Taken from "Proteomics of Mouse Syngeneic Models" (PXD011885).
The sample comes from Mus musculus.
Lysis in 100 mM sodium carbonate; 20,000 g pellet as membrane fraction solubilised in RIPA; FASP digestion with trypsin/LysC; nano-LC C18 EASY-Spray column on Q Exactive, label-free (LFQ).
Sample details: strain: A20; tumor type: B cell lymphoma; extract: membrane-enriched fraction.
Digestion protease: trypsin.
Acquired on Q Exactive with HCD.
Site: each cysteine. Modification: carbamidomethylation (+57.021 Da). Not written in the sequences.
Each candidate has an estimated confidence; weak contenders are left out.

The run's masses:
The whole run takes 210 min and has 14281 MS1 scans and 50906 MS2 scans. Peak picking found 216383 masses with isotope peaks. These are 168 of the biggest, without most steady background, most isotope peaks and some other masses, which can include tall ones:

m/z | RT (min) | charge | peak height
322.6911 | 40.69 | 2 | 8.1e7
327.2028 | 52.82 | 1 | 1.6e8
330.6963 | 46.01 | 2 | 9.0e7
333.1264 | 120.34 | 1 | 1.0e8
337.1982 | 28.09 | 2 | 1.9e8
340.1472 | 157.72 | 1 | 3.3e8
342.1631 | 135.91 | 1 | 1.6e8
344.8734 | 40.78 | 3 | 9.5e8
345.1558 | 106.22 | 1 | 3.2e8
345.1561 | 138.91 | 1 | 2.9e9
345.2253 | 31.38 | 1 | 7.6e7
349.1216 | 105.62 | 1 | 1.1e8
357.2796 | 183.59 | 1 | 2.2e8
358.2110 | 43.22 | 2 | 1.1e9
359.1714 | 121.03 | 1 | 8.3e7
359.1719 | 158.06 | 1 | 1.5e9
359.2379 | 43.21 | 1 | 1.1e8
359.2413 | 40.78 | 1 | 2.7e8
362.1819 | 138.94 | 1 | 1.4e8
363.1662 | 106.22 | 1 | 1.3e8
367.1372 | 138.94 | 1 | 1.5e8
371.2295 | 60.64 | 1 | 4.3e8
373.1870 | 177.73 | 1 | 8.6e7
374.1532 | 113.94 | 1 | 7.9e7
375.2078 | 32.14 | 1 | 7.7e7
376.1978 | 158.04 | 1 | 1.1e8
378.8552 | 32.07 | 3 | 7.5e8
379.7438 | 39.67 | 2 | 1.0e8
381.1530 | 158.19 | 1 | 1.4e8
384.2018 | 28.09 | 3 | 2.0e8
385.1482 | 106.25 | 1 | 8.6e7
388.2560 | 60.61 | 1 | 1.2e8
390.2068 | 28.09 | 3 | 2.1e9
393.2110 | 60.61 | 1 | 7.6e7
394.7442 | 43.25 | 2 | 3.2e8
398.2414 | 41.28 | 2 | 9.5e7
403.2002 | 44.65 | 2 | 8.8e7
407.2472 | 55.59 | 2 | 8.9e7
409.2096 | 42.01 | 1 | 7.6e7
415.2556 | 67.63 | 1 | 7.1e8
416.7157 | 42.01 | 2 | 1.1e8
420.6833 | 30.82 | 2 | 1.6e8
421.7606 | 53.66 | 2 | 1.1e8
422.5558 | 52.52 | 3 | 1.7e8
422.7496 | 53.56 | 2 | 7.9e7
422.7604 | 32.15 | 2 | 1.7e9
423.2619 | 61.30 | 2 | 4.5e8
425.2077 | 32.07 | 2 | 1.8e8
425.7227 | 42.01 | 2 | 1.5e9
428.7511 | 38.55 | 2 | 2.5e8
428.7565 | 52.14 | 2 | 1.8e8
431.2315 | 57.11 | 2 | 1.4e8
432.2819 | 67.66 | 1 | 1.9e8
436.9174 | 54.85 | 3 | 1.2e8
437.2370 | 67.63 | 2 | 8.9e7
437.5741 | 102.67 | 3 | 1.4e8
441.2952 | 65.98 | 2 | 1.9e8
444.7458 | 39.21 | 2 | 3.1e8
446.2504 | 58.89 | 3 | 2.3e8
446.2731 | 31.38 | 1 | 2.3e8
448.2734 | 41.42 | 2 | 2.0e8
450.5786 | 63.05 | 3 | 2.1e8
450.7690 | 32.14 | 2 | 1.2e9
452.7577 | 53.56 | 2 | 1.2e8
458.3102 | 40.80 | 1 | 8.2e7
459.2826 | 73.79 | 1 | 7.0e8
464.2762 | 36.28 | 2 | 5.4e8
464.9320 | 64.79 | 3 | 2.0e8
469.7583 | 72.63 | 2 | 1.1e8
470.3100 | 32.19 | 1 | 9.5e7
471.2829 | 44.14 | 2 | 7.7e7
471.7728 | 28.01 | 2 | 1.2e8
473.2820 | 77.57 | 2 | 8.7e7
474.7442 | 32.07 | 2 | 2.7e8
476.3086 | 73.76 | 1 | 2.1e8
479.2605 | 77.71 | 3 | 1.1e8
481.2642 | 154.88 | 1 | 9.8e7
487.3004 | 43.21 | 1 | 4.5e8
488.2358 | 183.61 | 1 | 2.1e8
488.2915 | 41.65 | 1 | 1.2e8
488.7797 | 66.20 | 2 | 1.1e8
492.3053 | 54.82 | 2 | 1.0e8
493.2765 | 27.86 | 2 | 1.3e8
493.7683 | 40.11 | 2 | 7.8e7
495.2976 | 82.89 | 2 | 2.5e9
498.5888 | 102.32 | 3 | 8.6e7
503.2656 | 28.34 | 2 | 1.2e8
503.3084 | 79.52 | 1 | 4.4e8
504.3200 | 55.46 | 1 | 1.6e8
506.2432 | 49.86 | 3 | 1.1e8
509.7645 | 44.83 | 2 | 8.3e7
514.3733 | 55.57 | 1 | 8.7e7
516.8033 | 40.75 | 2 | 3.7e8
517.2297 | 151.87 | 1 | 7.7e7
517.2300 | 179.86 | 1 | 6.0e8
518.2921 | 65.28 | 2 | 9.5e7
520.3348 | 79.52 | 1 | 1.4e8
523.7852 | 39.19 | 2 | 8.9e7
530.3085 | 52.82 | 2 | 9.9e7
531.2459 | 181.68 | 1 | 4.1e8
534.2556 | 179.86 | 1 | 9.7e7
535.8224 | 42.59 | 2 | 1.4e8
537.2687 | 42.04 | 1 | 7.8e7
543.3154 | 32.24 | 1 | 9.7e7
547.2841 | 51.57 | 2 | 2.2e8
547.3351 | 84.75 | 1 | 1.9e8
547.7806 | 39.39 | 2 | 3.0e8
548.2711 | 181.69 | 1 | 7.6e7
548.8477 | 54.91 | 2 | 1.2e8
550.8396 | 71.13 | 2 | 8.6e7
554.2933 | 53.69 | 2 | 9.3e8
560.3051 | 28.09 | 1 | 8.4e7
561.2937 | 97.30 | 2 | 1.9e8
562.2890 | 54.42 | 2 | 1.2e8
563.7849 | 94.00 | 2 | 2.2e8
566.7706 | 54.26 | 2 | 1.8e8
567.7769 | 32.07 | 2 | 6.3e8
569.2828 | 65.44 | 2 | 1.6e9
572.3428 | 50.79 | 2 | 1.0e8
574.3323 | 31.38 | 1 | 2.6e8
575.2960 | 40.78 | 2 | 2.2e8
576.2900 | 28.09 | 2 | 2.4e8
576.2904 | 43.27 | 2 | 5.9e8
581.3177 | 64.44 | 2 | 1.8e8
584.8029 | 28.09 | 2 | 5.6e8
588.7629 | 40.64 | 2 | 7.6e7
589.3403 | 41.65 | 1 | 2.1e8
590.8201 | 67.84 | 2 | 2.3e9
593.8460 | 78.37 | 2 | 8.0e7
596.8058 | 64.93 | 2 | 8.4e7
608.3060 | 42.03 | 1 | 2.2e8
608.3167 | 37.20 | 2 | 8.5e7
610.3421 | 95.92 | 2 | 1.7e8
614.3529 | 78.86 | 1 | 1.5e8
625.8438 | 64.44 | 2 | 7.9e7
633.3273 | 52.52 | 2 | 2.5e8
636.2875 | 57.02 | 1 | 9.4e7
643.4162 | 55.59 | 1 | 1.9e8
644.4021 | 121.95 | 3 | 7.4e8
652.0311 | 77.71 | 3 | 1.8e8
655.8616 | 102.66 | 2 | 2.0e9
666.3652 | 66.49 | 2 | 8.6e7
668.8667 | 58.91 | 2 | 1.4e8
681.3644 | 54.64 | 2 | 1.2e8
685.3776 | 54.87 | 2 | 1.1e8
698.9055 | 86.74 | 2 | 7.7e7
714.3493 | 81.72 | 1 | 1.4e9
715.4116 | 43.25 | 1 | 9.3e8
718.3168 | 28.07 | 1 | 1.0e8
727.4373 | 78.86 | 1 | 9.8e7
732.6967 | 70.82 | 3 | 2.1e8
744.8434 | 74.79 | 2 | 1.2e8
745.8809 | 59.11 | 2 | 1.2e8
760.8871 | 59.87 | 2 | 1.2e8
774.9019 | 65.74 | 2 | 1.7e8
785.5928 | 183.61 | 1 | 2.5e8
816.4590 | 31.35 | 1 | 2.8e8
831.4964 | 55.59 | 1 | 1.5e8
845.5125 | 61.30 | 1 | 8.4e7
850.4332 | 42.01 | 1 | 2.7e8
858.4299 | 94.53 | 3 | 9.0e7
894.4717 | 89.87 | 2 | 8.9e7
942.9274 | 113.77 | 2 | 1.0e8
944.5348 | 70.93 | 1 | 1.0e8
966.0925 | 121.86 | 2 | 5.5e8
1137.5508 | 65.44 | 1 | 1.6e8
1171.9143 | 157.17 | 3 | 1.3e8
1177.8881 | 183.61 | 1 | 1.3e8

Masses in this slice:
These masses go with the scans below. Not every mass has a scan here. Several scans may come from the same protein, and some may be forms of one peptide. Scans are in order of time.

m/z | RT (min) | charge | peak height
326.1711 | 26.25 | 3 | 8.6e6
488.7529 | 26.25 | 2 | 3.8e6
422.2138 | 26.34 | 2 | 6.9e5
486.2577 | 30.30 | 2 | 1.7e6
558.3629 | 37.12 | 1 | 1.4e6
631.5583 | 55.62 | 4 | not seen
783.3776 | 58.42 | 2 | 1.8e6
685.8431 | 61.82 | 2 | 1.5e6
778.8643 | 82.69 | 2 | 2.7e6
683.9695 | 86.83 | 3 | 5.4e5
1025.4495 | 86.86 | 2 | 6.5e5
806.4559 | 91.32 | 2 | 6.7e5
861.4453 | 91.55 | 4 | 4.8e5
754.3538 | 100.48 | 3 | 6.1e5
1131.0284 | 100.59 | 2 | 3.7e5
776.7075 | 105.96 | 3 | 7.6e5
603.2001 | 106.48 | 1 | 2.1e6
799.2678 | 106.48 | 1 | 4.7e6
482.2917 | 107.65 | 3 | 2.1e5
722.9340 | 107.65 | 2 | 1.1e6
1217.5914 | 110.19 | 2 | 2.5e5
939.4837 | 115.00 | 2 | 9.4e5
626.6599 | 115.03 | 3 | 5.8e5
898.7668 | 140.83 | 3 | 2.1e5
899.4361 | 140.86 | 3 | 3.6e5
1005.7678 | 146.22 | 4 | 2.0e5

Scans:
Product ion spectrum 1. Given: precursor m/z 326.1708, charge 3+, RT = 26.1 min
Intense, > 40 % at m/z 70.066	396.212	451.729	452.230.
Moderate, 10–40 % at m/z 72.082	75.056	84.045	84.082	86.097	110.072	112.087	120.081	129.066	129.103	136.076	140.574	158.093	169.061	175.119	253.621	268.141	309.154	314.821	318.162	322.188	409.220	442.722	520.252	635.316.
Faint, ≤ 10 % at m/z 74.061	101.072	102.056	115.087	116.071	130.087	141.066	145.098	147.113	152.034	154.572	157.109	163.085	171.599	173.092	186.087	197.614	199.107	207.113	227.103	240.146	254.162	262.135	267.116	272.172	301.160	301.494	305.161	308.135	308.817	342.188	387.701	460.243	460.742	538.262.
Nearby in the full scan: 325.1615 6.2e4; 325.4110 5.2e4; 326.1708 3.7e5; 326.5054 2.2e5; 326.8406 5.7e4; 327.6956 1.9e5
Marked peaks: 70.066 (imm P); 84.045 (imm E-H2O); 101.072 (imm Q); 102.056 (imm E); 112.087 (imm R-NH3); 120.081 (imm F); 157.109 (y(1)-H2O); 158.093 (a(2)); 163.085 (b(3)-NH3²⁺); 169.061 (b(2)-NH3); 171.599 (b(3)²⁺); 175.119 (y(1)); 186.087 (b(2)); 199.107 (internal-PE-CO); 227.103 (internal-PE); 254.162 (internal-RP); 305.161 (y(2)-NH3); 309.154 (y(5)-H2O²⁺); 318.162 (y(5)²⁺); 322.188 (y(2)); 342.188 (b(3)); 387.701 (y(6)-NH3²⁺); 396.212 (y(6)²⁺); 409.220 (y(3)); 451.729 (y(7)-NH3²⁺); 452.230 (y(7)-NH3²⁺ M+1); 460.243 (y(7)²⁺); 460.742 (y(7)²⁺ M+1); 520.252 (y(4)-H2O); 538.262 (y(4)); 635.316 (y(5))
Top hit: GQRPESFR
Chance of being right: 99%
Source protein: Sigma intracellular receptor 2 (Tmem97, Q8VD00)

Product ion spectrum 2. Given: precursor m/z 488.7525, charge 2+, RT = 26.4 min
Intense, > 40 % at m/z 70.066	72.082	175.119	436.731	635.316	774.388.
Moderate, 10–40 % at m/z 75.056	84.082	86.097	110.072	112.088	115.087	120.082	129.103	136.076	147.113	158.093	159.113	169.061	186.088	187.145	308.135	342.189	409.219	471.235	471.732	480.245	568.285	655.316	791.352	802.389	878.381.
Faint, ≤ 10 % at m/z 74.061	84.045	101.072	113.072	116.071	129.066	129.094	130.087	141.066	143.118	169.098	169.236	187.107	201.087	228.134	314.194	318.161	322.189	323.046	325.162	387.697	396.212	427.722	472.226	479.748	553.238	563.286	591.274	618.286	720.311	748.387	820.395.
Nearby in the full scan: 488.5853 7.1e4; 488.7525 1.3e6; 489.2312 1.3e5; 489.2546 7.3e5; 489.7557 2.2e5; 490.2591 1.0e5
The same neutral mass as scan 1, in a different charge state and at about the same time. The peaks in common include that scan's b(2), b(3), y(1), y(2), y(3), y(5), y(5)²⁺ and y(6)²⁺.
Marked peaks: 70.066 (imm P); 84.045 (imm E-H2O); 101.072 (imm Q); 112.088 (imm R-NH3); 120.082 (imm F); 158.093 (a(2)); 169.061 (b(2)-NH3); 175.119 (y(1)); 186.088 (b(2)); 314.194 (a(3)); 318.161 (y(5)²⁺); 322.189 (y(2)); 325.162 (b(3)-NH3); 342.189 (b(3)); 387.697 (y(6)-NH3²⁺); 396.212 (y(6)²⁺); 409.219 (y(3)); 479.748 (precursor-H2O²⁺); 568.285 (b(5)); 618.286 (y(5)-NH3); 635.316 (y(5)); 655.316 (b(6)); 774.388 (y(6)-NH3); 802.389 (b(7))
Top hit: GQRPESFR
Chance of being right: 99%
Source protein: Sigma intracellular receptor 2 (Tmem97, Q8VD00)

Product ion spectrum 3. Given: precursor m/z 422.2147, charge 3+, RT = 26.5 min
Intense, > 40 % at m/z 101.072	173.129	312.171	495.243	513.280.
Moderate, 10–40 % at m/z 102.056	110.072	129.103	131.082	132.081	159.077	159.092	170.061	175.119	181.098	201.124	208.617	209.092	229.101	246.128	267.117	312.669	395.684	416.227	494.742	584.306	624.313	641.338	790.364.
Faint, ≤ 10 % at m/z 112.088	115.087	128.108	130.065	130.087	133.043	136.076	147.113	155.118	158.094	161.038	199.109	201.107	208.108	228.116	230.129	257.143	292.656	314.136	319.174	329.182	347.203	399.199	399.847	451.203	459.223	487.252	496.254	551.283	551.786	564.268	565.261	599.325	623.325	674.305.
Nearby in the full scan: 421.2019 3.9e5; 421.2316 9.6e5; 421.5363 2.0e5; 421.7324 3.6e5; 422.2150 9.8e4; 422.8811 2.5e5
Marked peaks: nothing assigned
Top hit: unknown
Several fragments fit a peptide of similar m/z: TVQPPGSR, 2+, precursor 421.23. Ions: 175.119 (y(1)); 201.124 (b(2)); 319.174 (y(3)); 329.182 (b(3)); 416.227 (y(4)); 513.280 (y(5)); 641.338 (y(6))

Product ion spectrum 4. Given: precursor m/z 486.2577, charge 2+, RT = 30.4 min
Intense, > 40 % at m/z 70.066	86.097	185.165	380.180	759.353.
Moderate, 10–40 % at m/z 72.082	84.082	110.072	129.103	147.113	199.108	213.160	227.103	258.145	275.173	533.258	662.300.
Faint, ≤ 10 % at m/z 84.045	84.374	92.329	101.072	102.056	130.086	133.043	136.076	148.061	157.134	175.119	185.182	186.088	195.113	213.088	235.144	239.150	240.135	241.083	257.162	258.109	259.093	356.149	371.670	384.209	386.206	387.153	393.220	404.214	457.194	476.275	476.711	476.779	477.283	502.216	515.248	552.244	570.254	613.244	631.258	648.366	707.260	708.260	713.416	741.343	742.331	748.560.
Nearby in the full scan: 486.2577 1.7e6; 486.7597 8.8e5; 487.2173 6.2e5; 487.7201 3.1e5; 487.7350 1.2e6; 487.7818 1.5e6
Marked peaks: 70.066 (imm P); 72.082 (imm V); 84.045 (imm E-H2O); 84.082 (imm K-NH3); 86.097 (imm L/I); 101.072 (imm Q); 102.056 (imm E); 129.103 (y(1)-H2O); 130.086 (y(1)-NH3); 147.113 (y(1)); 185.165 (a(2)); 199.108 (internal-PE-CO); 213.160 (b(2)); 227.103 (internal-PE); 241.083 (internal-EE-H2O); 257.162 (y(2)-H2O); 258.109 (internal-EQ); 258.145 (y(2)-NH3); 259.093 (internal-EE); 275.173 (y(2)); 356.149 (internal-PEE); 371.670 (y(6)-NH3²⁺); 380.180 (y(6)²⁺); 386.206 (y(3)-H2O); 387.153 (internal-EEQ); 404.214 (y(3)); 515.248 (y(4)-H2O); 533.258 (y(4)); 613.244 (internal-PEEEQ); 662.300 (y(5)); 741.343 (y(6)-H2O); 742.331 (y(6)-NH3); 759.353 (y(6))
Top hit: IVPEEEQK
Chance of being right: 99%
Source protein: Interferon regulatory factor 8 (Irf8, P23611)

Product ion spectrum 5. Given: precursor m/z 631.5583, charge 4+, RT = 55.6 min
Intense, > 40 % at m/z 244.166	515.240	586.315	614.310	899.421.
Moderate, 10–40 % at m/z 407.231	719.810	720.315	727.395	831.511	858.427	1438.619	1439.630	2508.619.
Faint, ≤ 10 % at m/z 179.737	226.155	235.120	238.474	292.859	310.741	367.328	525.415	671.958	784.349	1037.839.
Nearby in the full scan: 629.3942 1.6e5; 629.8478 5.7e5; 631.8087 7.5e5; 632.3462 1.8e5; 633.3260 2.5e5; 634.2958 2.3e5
Marked peaks: 515.240 (b(4)); 586.315 (a(5)); 614.310 (b(5)); 719.810 (y(11)²⁺); 720.315 (y(11)²⁺ M+1); 727.395 (b(6)); 858.427 (b(7)); 1438.619 (y(11)); 1439.630 (y(11) M+1)
Top hit: RPTCVIMVKPHEEYQETYDK
Chance of being right: 90%
Source protein: H/ACA ribonucleoprotein complex subunit 2 (Nhp2, Q9CRB2)

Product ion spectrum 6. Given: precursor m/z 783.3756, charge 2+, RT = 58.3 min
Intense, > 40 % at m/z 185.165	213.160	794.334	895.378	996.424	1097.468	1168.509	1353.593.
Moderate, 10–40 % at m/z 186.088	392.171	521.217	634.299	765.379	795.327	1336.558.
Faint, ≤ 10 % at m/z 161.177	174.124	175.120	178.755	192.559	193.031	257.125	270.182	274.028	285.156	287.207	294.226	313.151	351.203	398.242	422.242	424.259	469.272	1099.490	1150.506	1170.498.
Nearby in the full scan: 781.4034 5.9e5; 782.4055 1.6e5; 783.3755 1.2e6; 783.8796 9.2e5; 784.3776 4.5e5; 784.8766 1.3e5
Marked peaks: 175.120 (y(1)); 185.165 (a(2)); 186.088 (internal-GQ); 213.160 (b(2)); 257.125 (internal-GQA); 270.182 (b(3)); 285.156 (internal-VGQ); 392.171 (y(3)); 398.242 (b(4)); 469.272 (b(5)); 521.217 (y(4)); 634.299 (y(5)); 794.334 (y(6)); 895.378 (y(7)); 996.424 (y(8)); 1097.468 (y(9)); 1150.506 (y(10)-H2O); 1168.509 (y(10)); 1336.558 (y(12)-NH3); 1353.593 (y(12))
Top hit: LVGQATTTCLEGCR
Chance of being right: 99%
Source protein: Interferon regulatory factor 8 (Irf8, P23611)

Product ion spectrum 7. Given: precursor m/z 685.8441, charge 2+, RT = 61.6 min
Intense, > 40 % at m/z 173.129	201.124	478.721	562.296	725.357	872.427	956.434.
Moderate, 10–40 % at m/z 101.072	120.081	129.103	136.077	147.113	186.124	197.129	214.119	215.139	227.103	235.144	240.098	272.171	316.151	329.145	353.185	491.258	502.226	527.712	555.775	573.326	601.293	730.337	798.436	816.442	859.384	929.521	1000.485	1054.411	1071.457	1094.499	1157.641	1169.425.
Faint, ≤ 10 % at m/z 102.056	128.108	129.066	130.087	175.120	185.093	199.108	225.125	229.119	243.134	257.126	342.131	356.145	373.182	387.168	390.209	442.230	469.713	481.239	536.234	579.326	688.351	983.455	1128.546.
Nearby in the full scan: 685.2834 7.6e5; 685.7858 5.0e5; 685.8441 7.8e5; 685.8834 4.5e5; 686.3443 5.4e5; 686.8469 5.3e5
Marked peaks: 101.072 (imm Q); 102.056 (a(1)); 120.081 (imm F); 136.077 (imm Y); 175.120 (y(1)); 215.139 (a(2)); 225.125 (b(2)-H2O); 243.134 (b(2)); 353.185 (b(3)-H2O); 373.182 (y(3)-NH3); 390.209 (y(3)); 481.239 (b(4)-H2O); 491.258 (y(4)); 555.775 (y(9)-H2O²⁺); 562.296 (y(5)); 725.357 (y(6)); 872.427 (y(7)); 983.455 (y(8)-NH3); 1000.485 (y(8)); 1128.546 (y(9))
Top hit: ELQQFYATQSR
Chance of being right: 99%
Source protein: Interferon regulatory factor 8 (Irf8, P23611)
Probable co-eluting peptide: NVDILKDPETVK, 2+, precursor 685.88. Ions: 147.113 (y(1)); 214.119 (b(2)); 329.145 (b(3)); 442.230 (b(4)); 573.326 (y(5)); 688.351 (y(6)); 798.436 (b(7)); 816.442 (y(7)); 1157.641 (y(10))

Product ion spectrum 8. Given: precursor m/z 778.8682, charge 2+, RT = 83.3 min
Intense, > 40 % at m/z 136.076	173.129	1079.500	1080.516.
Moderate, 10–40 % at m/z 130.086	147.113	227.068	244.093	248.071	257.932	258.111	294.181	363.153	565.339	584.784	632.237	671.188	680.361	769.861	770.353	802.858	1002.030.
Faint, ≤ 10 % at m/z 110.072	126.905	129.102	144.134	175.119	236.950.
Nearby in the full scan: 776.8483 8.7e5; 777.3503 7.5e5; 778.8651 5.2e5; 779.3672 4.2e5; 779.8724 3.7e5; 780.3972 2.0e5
Marked peaks: 129.102 (y(1)-H2O); 130.086 (y(1)-NH3); 136.076 (imm Y); 147.113 (y(1)); 227.068 (b(2)-NH3); 244.093 (b(2)); 294.181 (y(2)); 565.339 (y(5)); 632.237 (b(5)-NH3); 680.361 (y(6)); 769.861 (precursor-H2O²⁺); 770.353 (precursor-NH3²⁺)
Top hit: QDYNQEVDASIFK
Chance of being right: 90%
Source protein: Interferon regulatory factor 8 (Irf8, P23611)

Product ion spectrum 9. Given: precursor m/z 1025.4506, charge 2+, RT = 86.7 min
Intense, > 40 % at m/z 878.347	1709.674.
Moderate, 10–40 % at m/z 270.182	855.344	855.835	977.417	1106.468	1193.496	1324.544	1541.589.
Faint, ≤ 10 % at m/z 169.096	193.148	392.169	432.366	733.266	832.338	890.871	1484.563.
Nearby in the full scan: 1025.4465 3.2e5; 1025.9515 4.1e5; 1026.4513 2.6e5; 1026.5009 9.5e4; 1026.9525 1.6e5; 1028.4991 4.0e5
Marked peaks: 169.096 (internal-AP); 270.182 (b(3)); 392.169 (y(3)); 855.344 (y(15)²⁺); 878.347 (y(7)); 890.871 (y(16)²⁺); 977.417 (y(8)); 1106.468 (y(9)); 1193.496 (y(10)); 1324.544 (y(11)); 1484.563 (y(12)); 1541.589 (y(13)); 1709.674 (y(15))
Top hit: LGVAPAGCMSEVPEMECGR
Chance of being right: 99%
Source protein: Interferon regulatory factor 8 (Irf8, P23611)

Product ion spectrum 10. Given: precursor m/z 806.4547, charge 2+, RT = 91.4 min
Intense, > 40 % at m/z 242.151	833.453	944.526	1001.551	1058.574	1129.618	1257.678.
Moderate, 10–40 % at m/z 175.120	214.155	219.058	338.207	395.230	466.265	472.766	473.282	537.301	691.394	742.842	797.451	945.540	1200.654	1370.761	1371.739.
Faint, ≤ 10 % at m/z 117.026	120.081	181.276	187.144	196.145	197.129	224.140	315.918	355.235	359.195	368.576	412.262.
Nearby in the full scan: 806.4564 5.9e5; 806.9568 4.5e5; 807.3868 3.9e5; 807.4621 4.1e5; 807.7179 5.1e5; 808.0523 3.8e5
Marked peaks: 120.081 (imm F); 175.120 (y(1)); 214.155 (a(2)); 224.140 (b(2)-H2O); 242.151 (b(2)); 338.207 (b(3)-NH3); 355.235 (b(3)); 395.230 (b(4)-NH3); 412.262 (b(4)); 466.265 (b(5)-NH3); 472.766 (y(9)²⁺); 473.282 (y(4)); 537.301 (b(6)-NH3); 691.394 (y(6)); 797.451 (precursor-H2O²⁺); 944.526 (y(9)); 1001.551 (y(10)); 1058.574 (y(11)); 1129.618 (y(12)); 1200.654 (y(13)); 1257.678 (y(14)); 1370.761 (y(15))
Top hit: QLLGAAGGPGVAFVQAR
Chance of being right: 99%
Source protein: Ceroid-lipofuscinosis, neuronal 6 (Cln6, Q3U466)

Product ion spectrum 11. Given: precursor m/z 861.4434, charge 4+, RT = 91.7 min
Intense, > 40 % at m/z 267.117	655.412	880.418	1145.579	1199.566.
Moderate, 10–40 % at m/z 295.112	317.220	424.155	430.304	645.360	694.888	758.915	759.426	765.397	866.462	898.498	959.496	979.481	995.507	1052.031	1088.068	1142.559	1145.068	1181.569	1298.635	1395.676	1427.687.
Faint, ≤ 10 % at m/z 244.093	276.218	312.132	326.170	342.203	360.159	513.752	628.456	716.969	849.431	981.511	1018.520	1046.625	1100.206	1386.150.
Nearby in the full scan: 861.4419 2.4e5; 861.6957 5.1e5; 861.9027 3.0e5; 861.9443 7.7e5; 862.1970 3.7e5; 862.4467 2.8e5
Marked peaks: 317.220 (y(3)); 326.170 (internal-PLD); 430.304 (y(4)); 645.360 (b(11)²⁺); 655.412 (y(6)); 694.888 (b(12)²⁺); 758.915 (b(13)²⁺); 866.462 (b(15)²⁺); 898.498 (y(8)); 959.496 (b(17)²⁺); 1052.031 (b(19)²⁺); 1145.068 (b(21)²⁺); 1386.150 (b(25)-NH3²⁺)
Top hit: RKPPVPLDWAEVQSQGEANADQQNEPQLGLK
Chance of being right: 90%
Source protein: SUMO-activating enzyme subunit 2 (Uba2, Q9Z1F9)
Probable co-eluting peptide: YMEVGYVDNTEFVR, 2+, precursor 861.40. Ions: 295.112 (b(2)); 424.155 (b(3)); 880.418 (y(7)); 979.481 (y(8)); 1199.566 (y(10)); 1298.635 (y(11)); 1427.687 (y(12))

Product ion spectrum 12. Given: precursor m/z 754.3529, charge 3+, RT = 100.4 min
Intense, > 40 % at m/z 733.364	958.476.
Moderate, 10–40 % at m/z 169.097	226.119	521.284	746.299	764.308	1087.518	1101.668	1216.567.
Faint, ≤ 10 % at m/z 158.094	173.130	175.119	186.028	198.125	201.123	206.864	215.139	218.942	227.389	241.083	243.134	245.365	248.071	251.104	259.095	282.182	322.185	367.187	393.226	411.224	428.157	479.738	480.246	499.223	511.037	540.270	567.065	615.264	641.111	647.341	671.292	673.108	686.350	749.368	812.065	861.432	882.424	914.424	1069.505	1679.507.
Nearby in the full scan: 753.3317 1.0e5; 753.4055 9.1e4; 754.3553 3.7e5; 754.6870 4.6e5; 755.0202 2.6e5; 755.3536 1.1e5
Marked peaks: 158.094 (y(1)-NH3); 169.097 (internal-PA); 173.130 (internal-SL-CO); 175.119 (y(1)); 198.125 (internal-PQ-CO); 201.123 (internal-SL); 215.139 (internal-LE-CO); 226.119 (internal-PQ); 243.134 (internal-LE); 248.071 (b(2)); 282.182 (internal-PAL); 322.185 (y(2)); 367.187 (y(6)²⁺); 393.226 (y(3)); 411.224 (internal-PALE); 479.738 (y(8)²⁺); 521.284 (y(4)); 540.270 (internal-PALEE); 615.264 (b(7)-H2O); 733.364 (y(6)); 746.299 (b(8)-H2O); 749.368 (y(13)²⁺); 764.308 (b(8)); 861.432 (y(7)); 958.476 (y(8)); 1069.505 (y(9)-H2O); 1087.518 (y(9)); 1216.567 (y(10))
Top hit: SCGAGSLMPALEEPQPDQAFR
Chance of being right: 99%
Source protein: Interferon regulatory factor 8 (Irf8, P23611)

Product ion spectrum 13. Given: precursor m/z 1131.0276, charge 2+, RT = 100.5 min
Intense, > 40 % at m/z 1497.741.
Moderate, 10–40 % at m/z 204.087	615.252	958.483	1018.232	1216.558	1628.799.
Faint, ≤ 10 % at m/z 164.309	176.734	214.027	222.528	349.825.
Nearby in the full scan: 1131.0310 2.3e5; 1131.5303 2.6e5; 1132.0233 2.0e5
Marked peaks: 615.252 (b(7)-H2O); 958.483 (y(8)); 1216.558 (y(10)); 1497.741 (y(13)); 1628.799 (y(14))
Top hit: SCGAGSLMPALEEPQPDQAFR
Chance of being right: 60%
Source protein: Interferon regulatory factor 8 (Irf8, P23611), if the peptide is right

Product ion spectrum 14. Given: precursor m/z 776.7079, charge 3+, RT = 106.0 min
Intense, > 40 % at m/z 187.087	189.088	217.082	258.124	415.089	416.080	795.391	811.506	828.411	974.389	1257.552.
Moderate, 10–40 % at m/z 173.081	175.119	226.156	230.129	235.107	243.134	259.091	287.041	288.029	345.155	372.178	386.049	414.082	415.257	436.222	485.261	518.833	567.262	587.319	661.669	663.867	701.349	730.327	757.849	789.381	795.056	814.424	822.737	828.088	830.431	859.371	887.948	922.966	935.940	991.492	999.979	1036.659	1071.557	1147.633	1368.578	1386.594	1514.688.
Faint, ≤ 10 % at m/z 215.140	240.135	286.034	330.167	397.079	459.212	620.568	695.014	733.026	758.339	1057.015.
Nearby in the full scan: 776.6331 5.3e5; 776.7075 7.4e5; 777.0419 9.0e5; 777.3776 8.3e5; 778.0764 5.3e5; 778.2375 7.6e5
Marked peaks: 189.088 (a(2)); 217.082 (b(2)); 330.167 (b(3)); 372.178 (internal-EIE); 436.222 (y(4)); 459.212 (b(4)); 485.261 (internal-IEEL); 567.262 (y(5)); 730.327 (y(6)); 757.849 (y(13)²⁺); 814.424 (b(7)); 859.371 (y(7)); 974.389 (y(8)); 999.979 (y(17)²⁺); 1071.557 (b(9)); 1257.552 (y(11)); 1368.578 (y(12)-H2O); 1386.594 (y(12)); 1514.688 (y(13))
Top hit: SEIEELIKEPSVDEYMGMTK
Chance of being right: 99%
Source protein: Interferon regulatory factor 8 (Irf8, P23611)

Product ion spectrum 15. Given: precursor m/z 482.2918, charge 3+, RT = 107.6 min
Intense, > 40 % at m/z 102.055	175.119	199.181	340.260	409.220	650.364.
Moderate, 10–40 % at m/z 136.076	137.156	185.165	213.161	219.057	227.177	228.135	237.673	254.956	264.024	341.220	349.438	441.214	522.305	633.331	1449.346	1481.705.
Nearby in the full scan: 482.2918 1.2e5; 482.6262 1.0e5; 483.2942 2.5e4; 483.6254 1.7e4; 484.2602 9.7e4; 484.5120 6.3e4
Marked peaks: 102.055 (imm E); 136.076 (imm Y); 175.119 (y(1)); 185.165 (internal-LV-CO); 199.181 (a(2)); 213.161 (internal-LV); 227.177 (b(2)); 228.135 (internal-VQ); 340.260 (b(3)); 341.220 (internal-LVQ); 409.220 (y(3)); 522.305 (y(4)); 633.331 (y(5)-NH3); 650.364 (y(5))
Top hit: LILVQVEQLYAR
Chance of being right: 99%
Source protein: Interferon regulatory factor 8 (Irf8, P23611)

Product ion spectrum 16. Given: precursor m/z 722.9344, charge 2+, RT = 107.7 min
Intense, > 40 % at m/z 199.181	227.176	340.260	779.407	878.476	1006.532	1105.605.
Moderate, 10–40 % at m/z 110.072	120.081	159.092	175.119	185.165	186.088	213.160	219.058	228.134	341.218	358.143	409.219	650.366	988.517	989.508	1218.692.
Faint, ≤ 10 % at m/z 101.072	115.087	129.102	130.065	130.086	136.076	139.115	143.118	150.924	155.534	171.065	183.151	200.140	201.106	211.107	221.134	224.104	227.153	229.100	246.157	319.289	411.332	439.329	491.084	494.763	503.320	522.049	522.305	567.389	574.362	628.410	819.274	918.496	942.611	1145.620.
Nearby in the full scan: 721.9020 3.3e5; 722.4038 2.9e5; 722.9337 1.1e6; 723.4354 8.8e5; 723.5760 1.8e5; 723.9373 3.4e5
The same neutral mass as scan 15, in a different charge state and at about the same time. Recurring here: that scan's b(2), b(3), y(1), y(3), y(4) and y(5).
Marked peaks: 101.072 (imm Q); 136.076 (imm Y); 175.119 (y(1)); 185.165 (internal-LV-CO); 199.181 (a(2)); 200.140 (internal-VQ-CO); 213.160 (internal-LV); 227.176 (b(2)); 228.134 (internal-VQ); 246.157 (y(2)); 340.260 (b(3)); 341.218 (internal-LVQ); 409.219 (y(3)); 411.332 (a(4)); 439.329 (b(4)); 494.763 (y(8)-H2O²⁺); 522.305 (y(4)); 567.389 (b(5)); 650.366 (y(5)); 779.407 (y(6)); 878.476 (y(7)); 988.517 (y(8)-H2O); 989.508 (y(8)-NH3); 1006.532 (y(8)); 1105.605 (y(9)); 1218.692 (y(10))
Top hit: LILVQVEQLYAR
Chance of being right: 99%
Source protein: Interferon regulatory factor 8 (Irf8, P23611)

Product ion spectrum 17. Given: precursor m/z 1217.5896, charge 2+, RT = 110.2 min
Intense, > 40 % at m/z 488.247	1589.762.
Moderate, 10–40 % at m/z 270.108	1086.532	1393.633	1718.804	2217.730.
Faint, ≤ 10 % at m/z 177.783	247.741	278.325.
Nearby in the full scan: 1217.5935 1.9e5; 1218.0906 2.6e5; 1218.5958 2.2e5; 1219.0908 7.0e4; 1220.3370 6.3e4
Marked peaks: 270.108 (internal-GPD); 488.247 (y(4)); 1086.532 (y(10)); 1393.633 (y(12)); 1589.762 (y(14)); 1718.804 (y(15))
Top hit: LYGPDGLEPVCFPTADTIPSER
Chance of being right: 60%
Source protein: Interferon regulatory factor 8 (Irf8, P23611), if the peptide is right

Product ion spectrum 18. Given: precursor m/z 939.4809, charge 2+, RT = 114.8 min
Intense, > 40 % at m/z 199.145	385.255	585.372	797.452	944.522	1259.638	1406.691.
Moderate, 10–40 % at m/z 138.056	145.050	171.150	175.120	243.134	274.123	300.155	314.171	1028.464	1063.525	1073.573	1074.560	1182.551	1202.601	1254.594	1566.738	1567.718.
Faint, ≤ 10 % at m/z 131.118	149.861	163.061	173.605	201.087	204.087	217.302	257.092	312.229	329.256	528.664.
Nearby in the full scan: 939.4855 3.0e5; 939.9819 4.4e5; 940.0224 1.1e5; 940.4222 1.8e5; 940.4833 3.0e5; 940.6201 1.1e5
Marked peaks: 171.150 (a(2)); 175.120 (y(1)); 199.145 (b(2)); 274.123 (internal-LC); 312.229 (b(3)); 385.255 (y(3)); 585.372 (y(5)); 797.452 (y(7)); 944.522 (y(8)); 1073.573 (y(9)); 1202.601 (y(10)); 1259.638 (y(11)); 1406.691 (y(12)); 1566.738 (y(13))
Top hit: VVLCFGEEFPDTVPLR
Chance of being right: 99%
Source protein: Interferon regulatory factor 8 (Irf8, P23611)

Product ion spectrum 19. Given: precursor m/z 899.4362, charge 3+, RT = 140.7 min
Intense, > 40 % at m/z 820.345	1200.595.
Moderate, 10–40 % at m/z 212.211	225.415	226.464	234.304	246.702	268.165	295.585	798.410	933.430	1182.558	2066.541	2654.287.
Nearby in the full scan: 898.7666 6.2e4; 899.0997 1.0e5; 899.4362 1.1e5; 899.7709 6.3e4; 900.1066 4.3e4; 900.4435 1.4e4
Marked peaks: 268.165 (internal-PGL); 798.410 (b(6)); 820.345 (y(6)); 933.430 (y(7)); 1182.558 (b(10)-H2O); 1200.595 (b(10))
Top hit: QWLIEQIDSSMYPGLIWENDEK as its M+2 isotope
Chance of being right: 60%
Source protein: Interferon regulatory factor 8 (Irf8, P23611), if the peptide is right

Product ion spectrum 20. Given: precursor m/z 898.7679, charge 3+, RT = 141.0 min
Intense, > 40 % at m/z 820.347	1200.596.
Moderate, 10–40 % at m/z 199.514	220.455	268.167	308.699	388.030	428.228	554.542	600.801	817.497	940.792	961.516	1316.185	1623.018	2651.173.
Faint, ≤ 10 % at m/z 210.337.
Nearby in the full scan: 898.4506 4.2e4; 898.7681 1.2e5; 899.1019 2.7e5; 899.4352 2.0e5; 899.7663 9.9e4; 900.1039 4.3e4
Marked peaks: 268.167 (internal-PGL); 428.228 (b(3)); 600.801 (y(10)²⁺); 820.347 (y(6)); 1200.596 (b(10))
Top hit: QWLIEQIDSSMYPGLIWENDEK
Chance of being right: 60%
Source protein: Interferon regulatory factor 8 (Irf8, P23611), if the peptide is right

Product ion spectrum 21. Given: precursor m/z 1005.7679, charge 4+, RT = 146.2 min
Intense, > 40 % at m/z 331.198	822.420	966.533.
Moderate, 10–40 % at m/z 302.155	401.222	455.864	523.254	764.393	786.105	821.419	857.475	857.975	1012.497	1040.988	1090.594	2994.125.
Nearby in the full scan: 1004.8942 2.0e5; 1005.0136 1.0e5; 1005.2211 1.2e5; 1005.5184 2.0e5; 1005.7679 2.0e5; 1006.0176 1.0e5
Marked peaks: 302.155 (b(3)); 331.198 (y(3)); 401.222 (b(4)); 523.254 (internal-PYVY); 966.533 (y(8))
Top hit: GIMVLAGDTLPIEVYCHLPVLCEDQNLPYVYIPSK as its M+3 isotope
Chance of being right: 55%
Source protein: H/ACA ribonucleoprotein complex subunit 2 (Nhp2, Q9CRB2), if the peptide is right

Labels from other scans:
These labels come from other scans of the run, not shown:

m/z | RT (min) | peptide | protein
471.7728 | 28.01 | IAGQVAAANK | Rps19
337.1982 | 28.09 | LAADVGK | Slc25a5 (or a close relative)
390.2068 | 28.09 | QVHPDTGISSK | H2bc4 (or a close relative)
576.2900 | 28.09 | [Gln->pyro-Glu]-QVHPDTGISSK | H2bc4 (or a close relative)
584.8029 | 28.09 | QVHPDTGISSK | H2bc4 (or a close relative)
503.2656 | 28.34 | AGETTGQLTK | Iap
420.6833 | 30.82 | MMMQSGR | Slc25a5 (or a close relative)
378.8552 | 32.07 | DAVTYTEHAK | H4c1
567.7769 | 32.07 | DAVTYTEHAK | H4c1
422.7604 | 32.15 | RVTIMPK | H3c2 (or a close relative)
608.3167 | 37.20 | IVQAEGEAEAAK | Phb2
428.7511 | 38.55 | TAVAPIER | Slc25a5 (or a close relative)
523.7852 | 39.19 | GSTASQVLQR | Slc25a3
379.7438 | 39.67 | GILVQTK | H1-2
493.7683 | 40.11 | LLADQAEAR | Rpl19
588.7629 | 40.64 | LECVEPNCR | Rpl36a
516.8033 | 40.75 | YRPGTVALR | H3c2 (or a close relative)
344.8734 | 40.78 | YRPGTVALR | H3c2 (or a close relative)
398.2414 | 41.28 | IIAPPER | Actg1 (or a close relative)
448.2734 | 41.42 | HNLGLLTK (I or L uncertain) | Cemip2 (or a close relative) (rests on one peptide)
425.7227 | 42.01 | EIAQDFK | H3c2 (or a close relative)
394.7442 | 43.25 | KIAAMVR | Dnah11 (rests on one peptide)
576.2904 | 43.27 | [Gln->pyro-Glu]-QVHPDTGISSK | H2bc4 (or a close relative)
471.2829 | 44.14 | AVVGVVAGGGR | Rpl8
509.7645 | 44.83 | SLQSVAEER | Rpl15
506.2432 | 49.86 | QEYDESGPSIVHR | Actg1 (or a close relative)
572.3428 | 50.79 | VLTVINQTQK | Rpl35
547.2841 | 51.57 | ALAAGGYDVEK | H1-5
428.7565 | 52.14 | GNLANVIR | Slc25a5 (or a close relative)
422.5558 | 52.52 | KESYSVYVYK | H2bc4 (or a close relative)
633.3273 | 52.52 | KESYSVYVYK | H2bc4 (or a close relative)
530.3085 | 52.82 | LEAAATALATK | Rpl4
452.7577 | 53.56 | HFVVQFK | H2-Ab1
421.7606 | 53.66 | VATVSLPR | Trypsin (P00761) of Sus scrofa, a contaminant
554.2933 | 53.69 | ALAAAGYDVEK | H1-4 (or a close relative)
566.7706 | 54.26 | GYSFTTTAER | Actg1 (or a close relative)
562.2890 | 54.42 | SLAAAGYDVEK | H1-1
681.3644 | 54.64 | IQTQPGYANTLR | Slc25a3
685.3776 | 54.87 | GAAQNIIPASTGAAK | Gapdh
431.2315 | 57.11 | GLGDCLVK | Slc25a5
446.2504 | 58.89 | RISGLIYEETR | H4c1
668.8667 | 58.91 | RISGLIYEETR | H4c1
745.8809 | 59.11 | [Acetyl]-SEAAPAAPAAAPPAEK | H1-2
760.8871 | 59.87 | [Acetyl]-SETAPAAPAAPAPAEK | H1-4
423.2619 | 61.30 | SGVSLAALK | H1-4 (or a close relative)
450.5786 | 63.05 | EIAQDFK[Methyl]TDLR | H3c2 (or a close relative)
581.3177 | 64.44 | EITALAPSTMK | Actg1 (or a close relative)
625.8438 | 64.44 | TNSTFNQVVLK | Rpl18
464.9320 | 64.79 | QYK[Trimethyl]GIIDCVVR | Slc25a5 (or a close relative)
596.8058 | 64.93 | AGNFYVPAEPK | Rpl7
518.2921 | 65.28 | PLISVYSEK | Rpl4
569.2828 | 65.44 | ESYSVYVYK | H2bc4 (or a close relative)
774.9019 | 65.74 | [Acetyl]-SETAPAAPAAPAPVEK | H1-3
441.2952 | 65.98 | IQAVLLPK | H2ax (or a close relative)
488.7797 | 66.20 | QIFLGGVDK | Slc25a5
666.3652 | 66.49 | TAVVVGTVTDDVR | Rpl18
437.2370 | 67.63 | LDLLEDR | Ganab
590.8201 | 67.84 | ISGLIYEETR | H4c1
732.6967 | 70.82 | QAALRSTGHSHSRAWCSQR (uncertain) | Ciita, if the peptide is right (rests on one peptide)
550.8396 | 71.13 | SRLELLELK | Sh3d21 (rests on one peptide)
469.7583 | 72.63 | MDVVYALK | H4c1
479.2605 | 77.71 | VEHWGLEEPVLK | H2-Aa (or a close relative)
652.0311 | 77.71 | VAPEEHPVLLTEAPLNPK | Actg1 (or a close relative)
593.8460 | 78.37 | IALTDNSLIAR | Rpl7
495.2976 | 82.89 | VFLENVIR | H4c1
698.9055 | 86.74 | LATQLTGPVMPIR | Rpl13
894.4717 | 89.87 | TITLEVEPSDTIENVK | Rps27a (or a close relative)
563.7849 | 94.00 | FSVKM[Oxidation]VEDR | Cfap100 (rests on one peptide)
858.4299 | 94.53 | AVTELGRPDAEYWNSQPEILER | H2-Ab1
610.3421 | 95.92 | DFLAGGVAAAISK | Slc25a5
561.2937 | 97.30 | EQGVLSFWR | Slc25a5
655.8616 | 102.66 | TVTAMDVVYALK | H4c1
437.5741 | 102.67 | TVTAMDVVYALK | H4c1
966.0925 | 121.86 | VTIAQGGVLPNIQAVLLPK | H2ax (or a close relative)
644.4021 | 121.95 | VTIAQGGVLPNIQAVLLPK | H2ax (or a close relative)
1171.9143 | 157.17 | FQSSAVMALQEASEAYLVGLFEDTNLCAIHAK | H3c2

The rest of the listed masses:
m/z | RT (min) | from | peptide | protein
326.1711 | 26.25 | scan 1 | GQRPESFR | Tmem97
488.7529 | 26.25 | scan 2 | GQRPESFR | Tmem97
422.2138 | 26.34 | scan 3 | no label | -
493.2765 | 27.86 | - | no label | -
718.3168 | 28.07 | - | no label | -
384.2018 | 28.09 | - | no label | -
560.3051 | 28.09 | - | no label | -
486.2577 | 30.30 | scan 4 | IVPEEEQK | Irf8
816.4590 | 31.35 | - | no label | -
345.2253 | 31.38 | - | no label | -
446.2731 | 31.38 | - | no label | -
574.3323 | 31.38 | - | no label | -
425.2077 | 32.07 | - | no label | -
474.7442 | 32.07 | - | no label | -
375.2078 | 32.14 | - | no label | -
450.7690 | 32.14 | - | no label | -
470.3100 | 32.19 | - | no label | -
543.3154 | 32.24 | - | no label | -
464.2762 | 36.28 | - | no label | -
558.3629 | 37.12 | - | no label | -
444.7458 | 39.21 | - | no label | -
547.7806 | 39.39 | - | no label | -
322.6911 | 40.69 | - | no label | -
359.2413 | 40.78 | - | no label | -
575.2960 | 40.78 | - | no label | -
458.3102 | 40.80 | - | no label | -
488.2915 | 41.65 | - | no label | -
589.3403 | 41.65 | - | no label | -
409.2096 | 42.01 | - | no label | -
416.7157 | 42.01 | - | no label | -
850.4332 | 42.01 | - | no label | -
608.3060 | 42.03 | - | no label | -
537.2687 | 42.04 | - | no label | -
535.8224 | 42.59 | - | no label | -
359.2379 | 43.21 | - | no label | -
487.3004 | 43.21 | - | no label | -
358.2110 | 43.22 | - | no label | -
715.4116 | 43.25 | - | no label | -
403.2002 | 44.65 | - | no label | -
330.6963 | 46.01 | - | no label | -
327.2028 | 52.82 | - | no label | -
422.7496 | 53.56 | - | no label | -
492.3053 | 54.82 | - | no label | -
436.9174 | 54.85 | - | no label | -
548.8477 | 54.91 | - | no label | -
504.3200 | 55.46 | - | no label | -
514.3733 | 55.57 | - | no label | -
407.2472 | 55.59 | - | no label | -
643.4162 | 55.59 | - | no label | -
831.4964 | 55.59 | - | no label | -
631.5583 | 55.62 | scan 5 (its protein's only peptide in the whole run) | RPTCVIMVKPHEEYQETYDK | Nhp2 (rests on one peptide)
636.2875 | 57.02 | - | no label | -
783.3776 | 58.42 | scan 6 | LVGQATTTCLEGCR | Irf8
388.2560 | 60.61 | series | likely a PEG-type polymer or detergent, one of a series with steps of C2H4O | -
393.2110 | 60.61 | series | likely a PEG-type polymer or detergent, one of a series with steps of C2H4O | -
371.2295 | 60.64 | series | likely a PEG-type polymer or detergent, one of a series with steps of C2H4O | -
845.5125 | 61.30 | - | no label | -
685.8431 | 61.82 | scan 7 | ELQQFYATQSR | Irf8
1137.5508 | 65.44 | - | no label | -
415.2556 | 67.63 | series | likely a PEG-type polymer or detergent, one of a series with steps of C2H4O | -
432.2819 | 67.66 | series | likely a PEG-type polymer or detergent, one of a series with steps of C2H4O | -
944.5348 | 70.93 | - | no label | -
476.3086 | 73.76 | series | likely a PEG-type polymer or detergent, one of a series with steps of C2H4O | -
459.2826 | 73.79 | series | likely a PEG-type polymer or detergent, one of a series with steps of C2H4O | -
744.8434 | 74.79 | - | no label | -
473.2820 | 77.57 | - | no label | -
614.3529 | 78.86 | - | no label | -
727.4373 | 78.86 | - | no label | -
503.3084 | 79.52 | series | likely a PEG-type polymer or detergent, one of a series with steps of C2H4O | -
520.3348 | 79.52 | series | likely a PEG-type polymer or detergent, one of a series with steps of C2H4O | -
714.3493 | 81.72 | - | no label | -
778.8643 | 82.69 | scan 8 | QDYNQEVDASIFK | Irf8
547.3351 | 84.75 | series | likely a PEG-type polymer or detergent, one of a series with steps of C2H4O | -
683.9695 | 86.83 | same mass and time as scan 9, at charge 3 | LGVAPAGCMSEVPEMECGR | Irf8
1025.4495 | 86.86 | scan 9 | LGVAPAGCMSEVPEMECGR | Irf8
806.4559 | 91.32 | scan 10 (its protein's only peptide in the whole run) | QLLGAAGGPGVAFVQAR | Cln6 (rests on one peptide)
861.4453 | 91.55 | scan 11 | RKPPVPLDWAEVQSQGEANADQQNEPQLGLK | Uba2
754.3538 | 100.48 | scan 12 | SCGAGSLMPALEEPQPDQAFR | Irf8
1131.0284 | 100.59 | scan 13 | SCGAGSLMPALEEPQPDQAFR (uncertain) | Irf8, if the peptide is right
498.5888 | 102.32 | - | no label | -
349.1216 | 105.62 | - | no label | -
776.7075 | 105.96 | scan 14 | SEIEELIKEPSVDEYMGMTK | Irf8
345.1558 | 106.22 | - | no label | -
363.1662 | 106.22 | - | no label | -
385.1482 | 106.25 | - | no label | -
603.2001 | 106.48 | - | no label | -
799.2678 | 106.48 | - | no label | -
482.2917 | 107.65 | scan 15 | LILVQVEQLYAR | Irf8
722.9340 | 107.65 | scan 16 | LILVQVEQLYAR | Irf8
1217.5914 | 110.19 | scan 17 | LYGPDGLEPVCFPTADTIPSER (uncertain) | Irf8, if the peptide is right
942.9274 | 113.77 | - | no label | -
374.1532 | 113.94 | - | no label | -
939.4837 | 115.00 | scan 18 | VVLCFGEEFPDTVPLR | Irf8
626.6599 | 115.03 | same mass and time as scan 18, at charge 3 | VVLCFGEEFPDTVPLR | Irf8
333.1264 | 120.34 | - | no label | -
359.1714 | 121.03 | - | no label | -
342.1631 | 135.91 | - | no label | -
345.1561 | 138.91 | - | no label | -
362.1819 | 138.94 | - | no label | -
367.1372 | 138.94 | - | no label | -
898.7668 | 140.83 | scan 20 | QWLIEQIDSSMYPGLIWENDEK (uncertain) | Irf8, if the peptide is right
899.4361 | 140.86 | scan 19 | QWLIEQIDSSMYPGLIWENDEK as its M+2 isotope (uncertain) | Irf8, if the peptide is right
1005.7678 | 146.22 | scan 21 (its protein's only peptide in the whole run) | GIMVLAGDTLPIEVYCHLPVLCEDQNLPYVYIPSK as its M+3 isotope (uncertain) | Nhp2, if the peptide is right (rests on one peptide)
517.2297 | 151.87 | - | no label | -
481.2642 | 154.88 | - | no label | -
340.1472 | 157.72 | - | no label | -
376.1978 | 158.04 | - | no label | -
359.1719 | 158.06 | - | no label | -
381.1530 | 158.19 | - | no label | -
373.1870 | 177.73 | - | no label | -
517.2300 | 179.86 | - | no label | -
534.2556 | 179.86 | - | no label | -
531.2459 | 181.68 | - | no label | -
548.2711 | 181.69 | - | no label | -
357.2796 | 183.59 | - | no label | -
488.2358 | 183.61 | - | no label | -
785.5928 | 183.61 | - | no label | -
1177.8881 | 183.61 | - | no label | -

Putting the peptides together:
- Scans 4, 6, 7, 8, 9, 12, 14, 15, 16 and 18: 9 peptides of Interferon regulatory factor 8 (Irf8, P23611). These scans cover residues 46-58, 112-119, 122-160, 215-228, 328-338, 344-359, 362-373 and 382-402 of its 424 residues. Scans 13, 17, 19 and 20 may belong here too.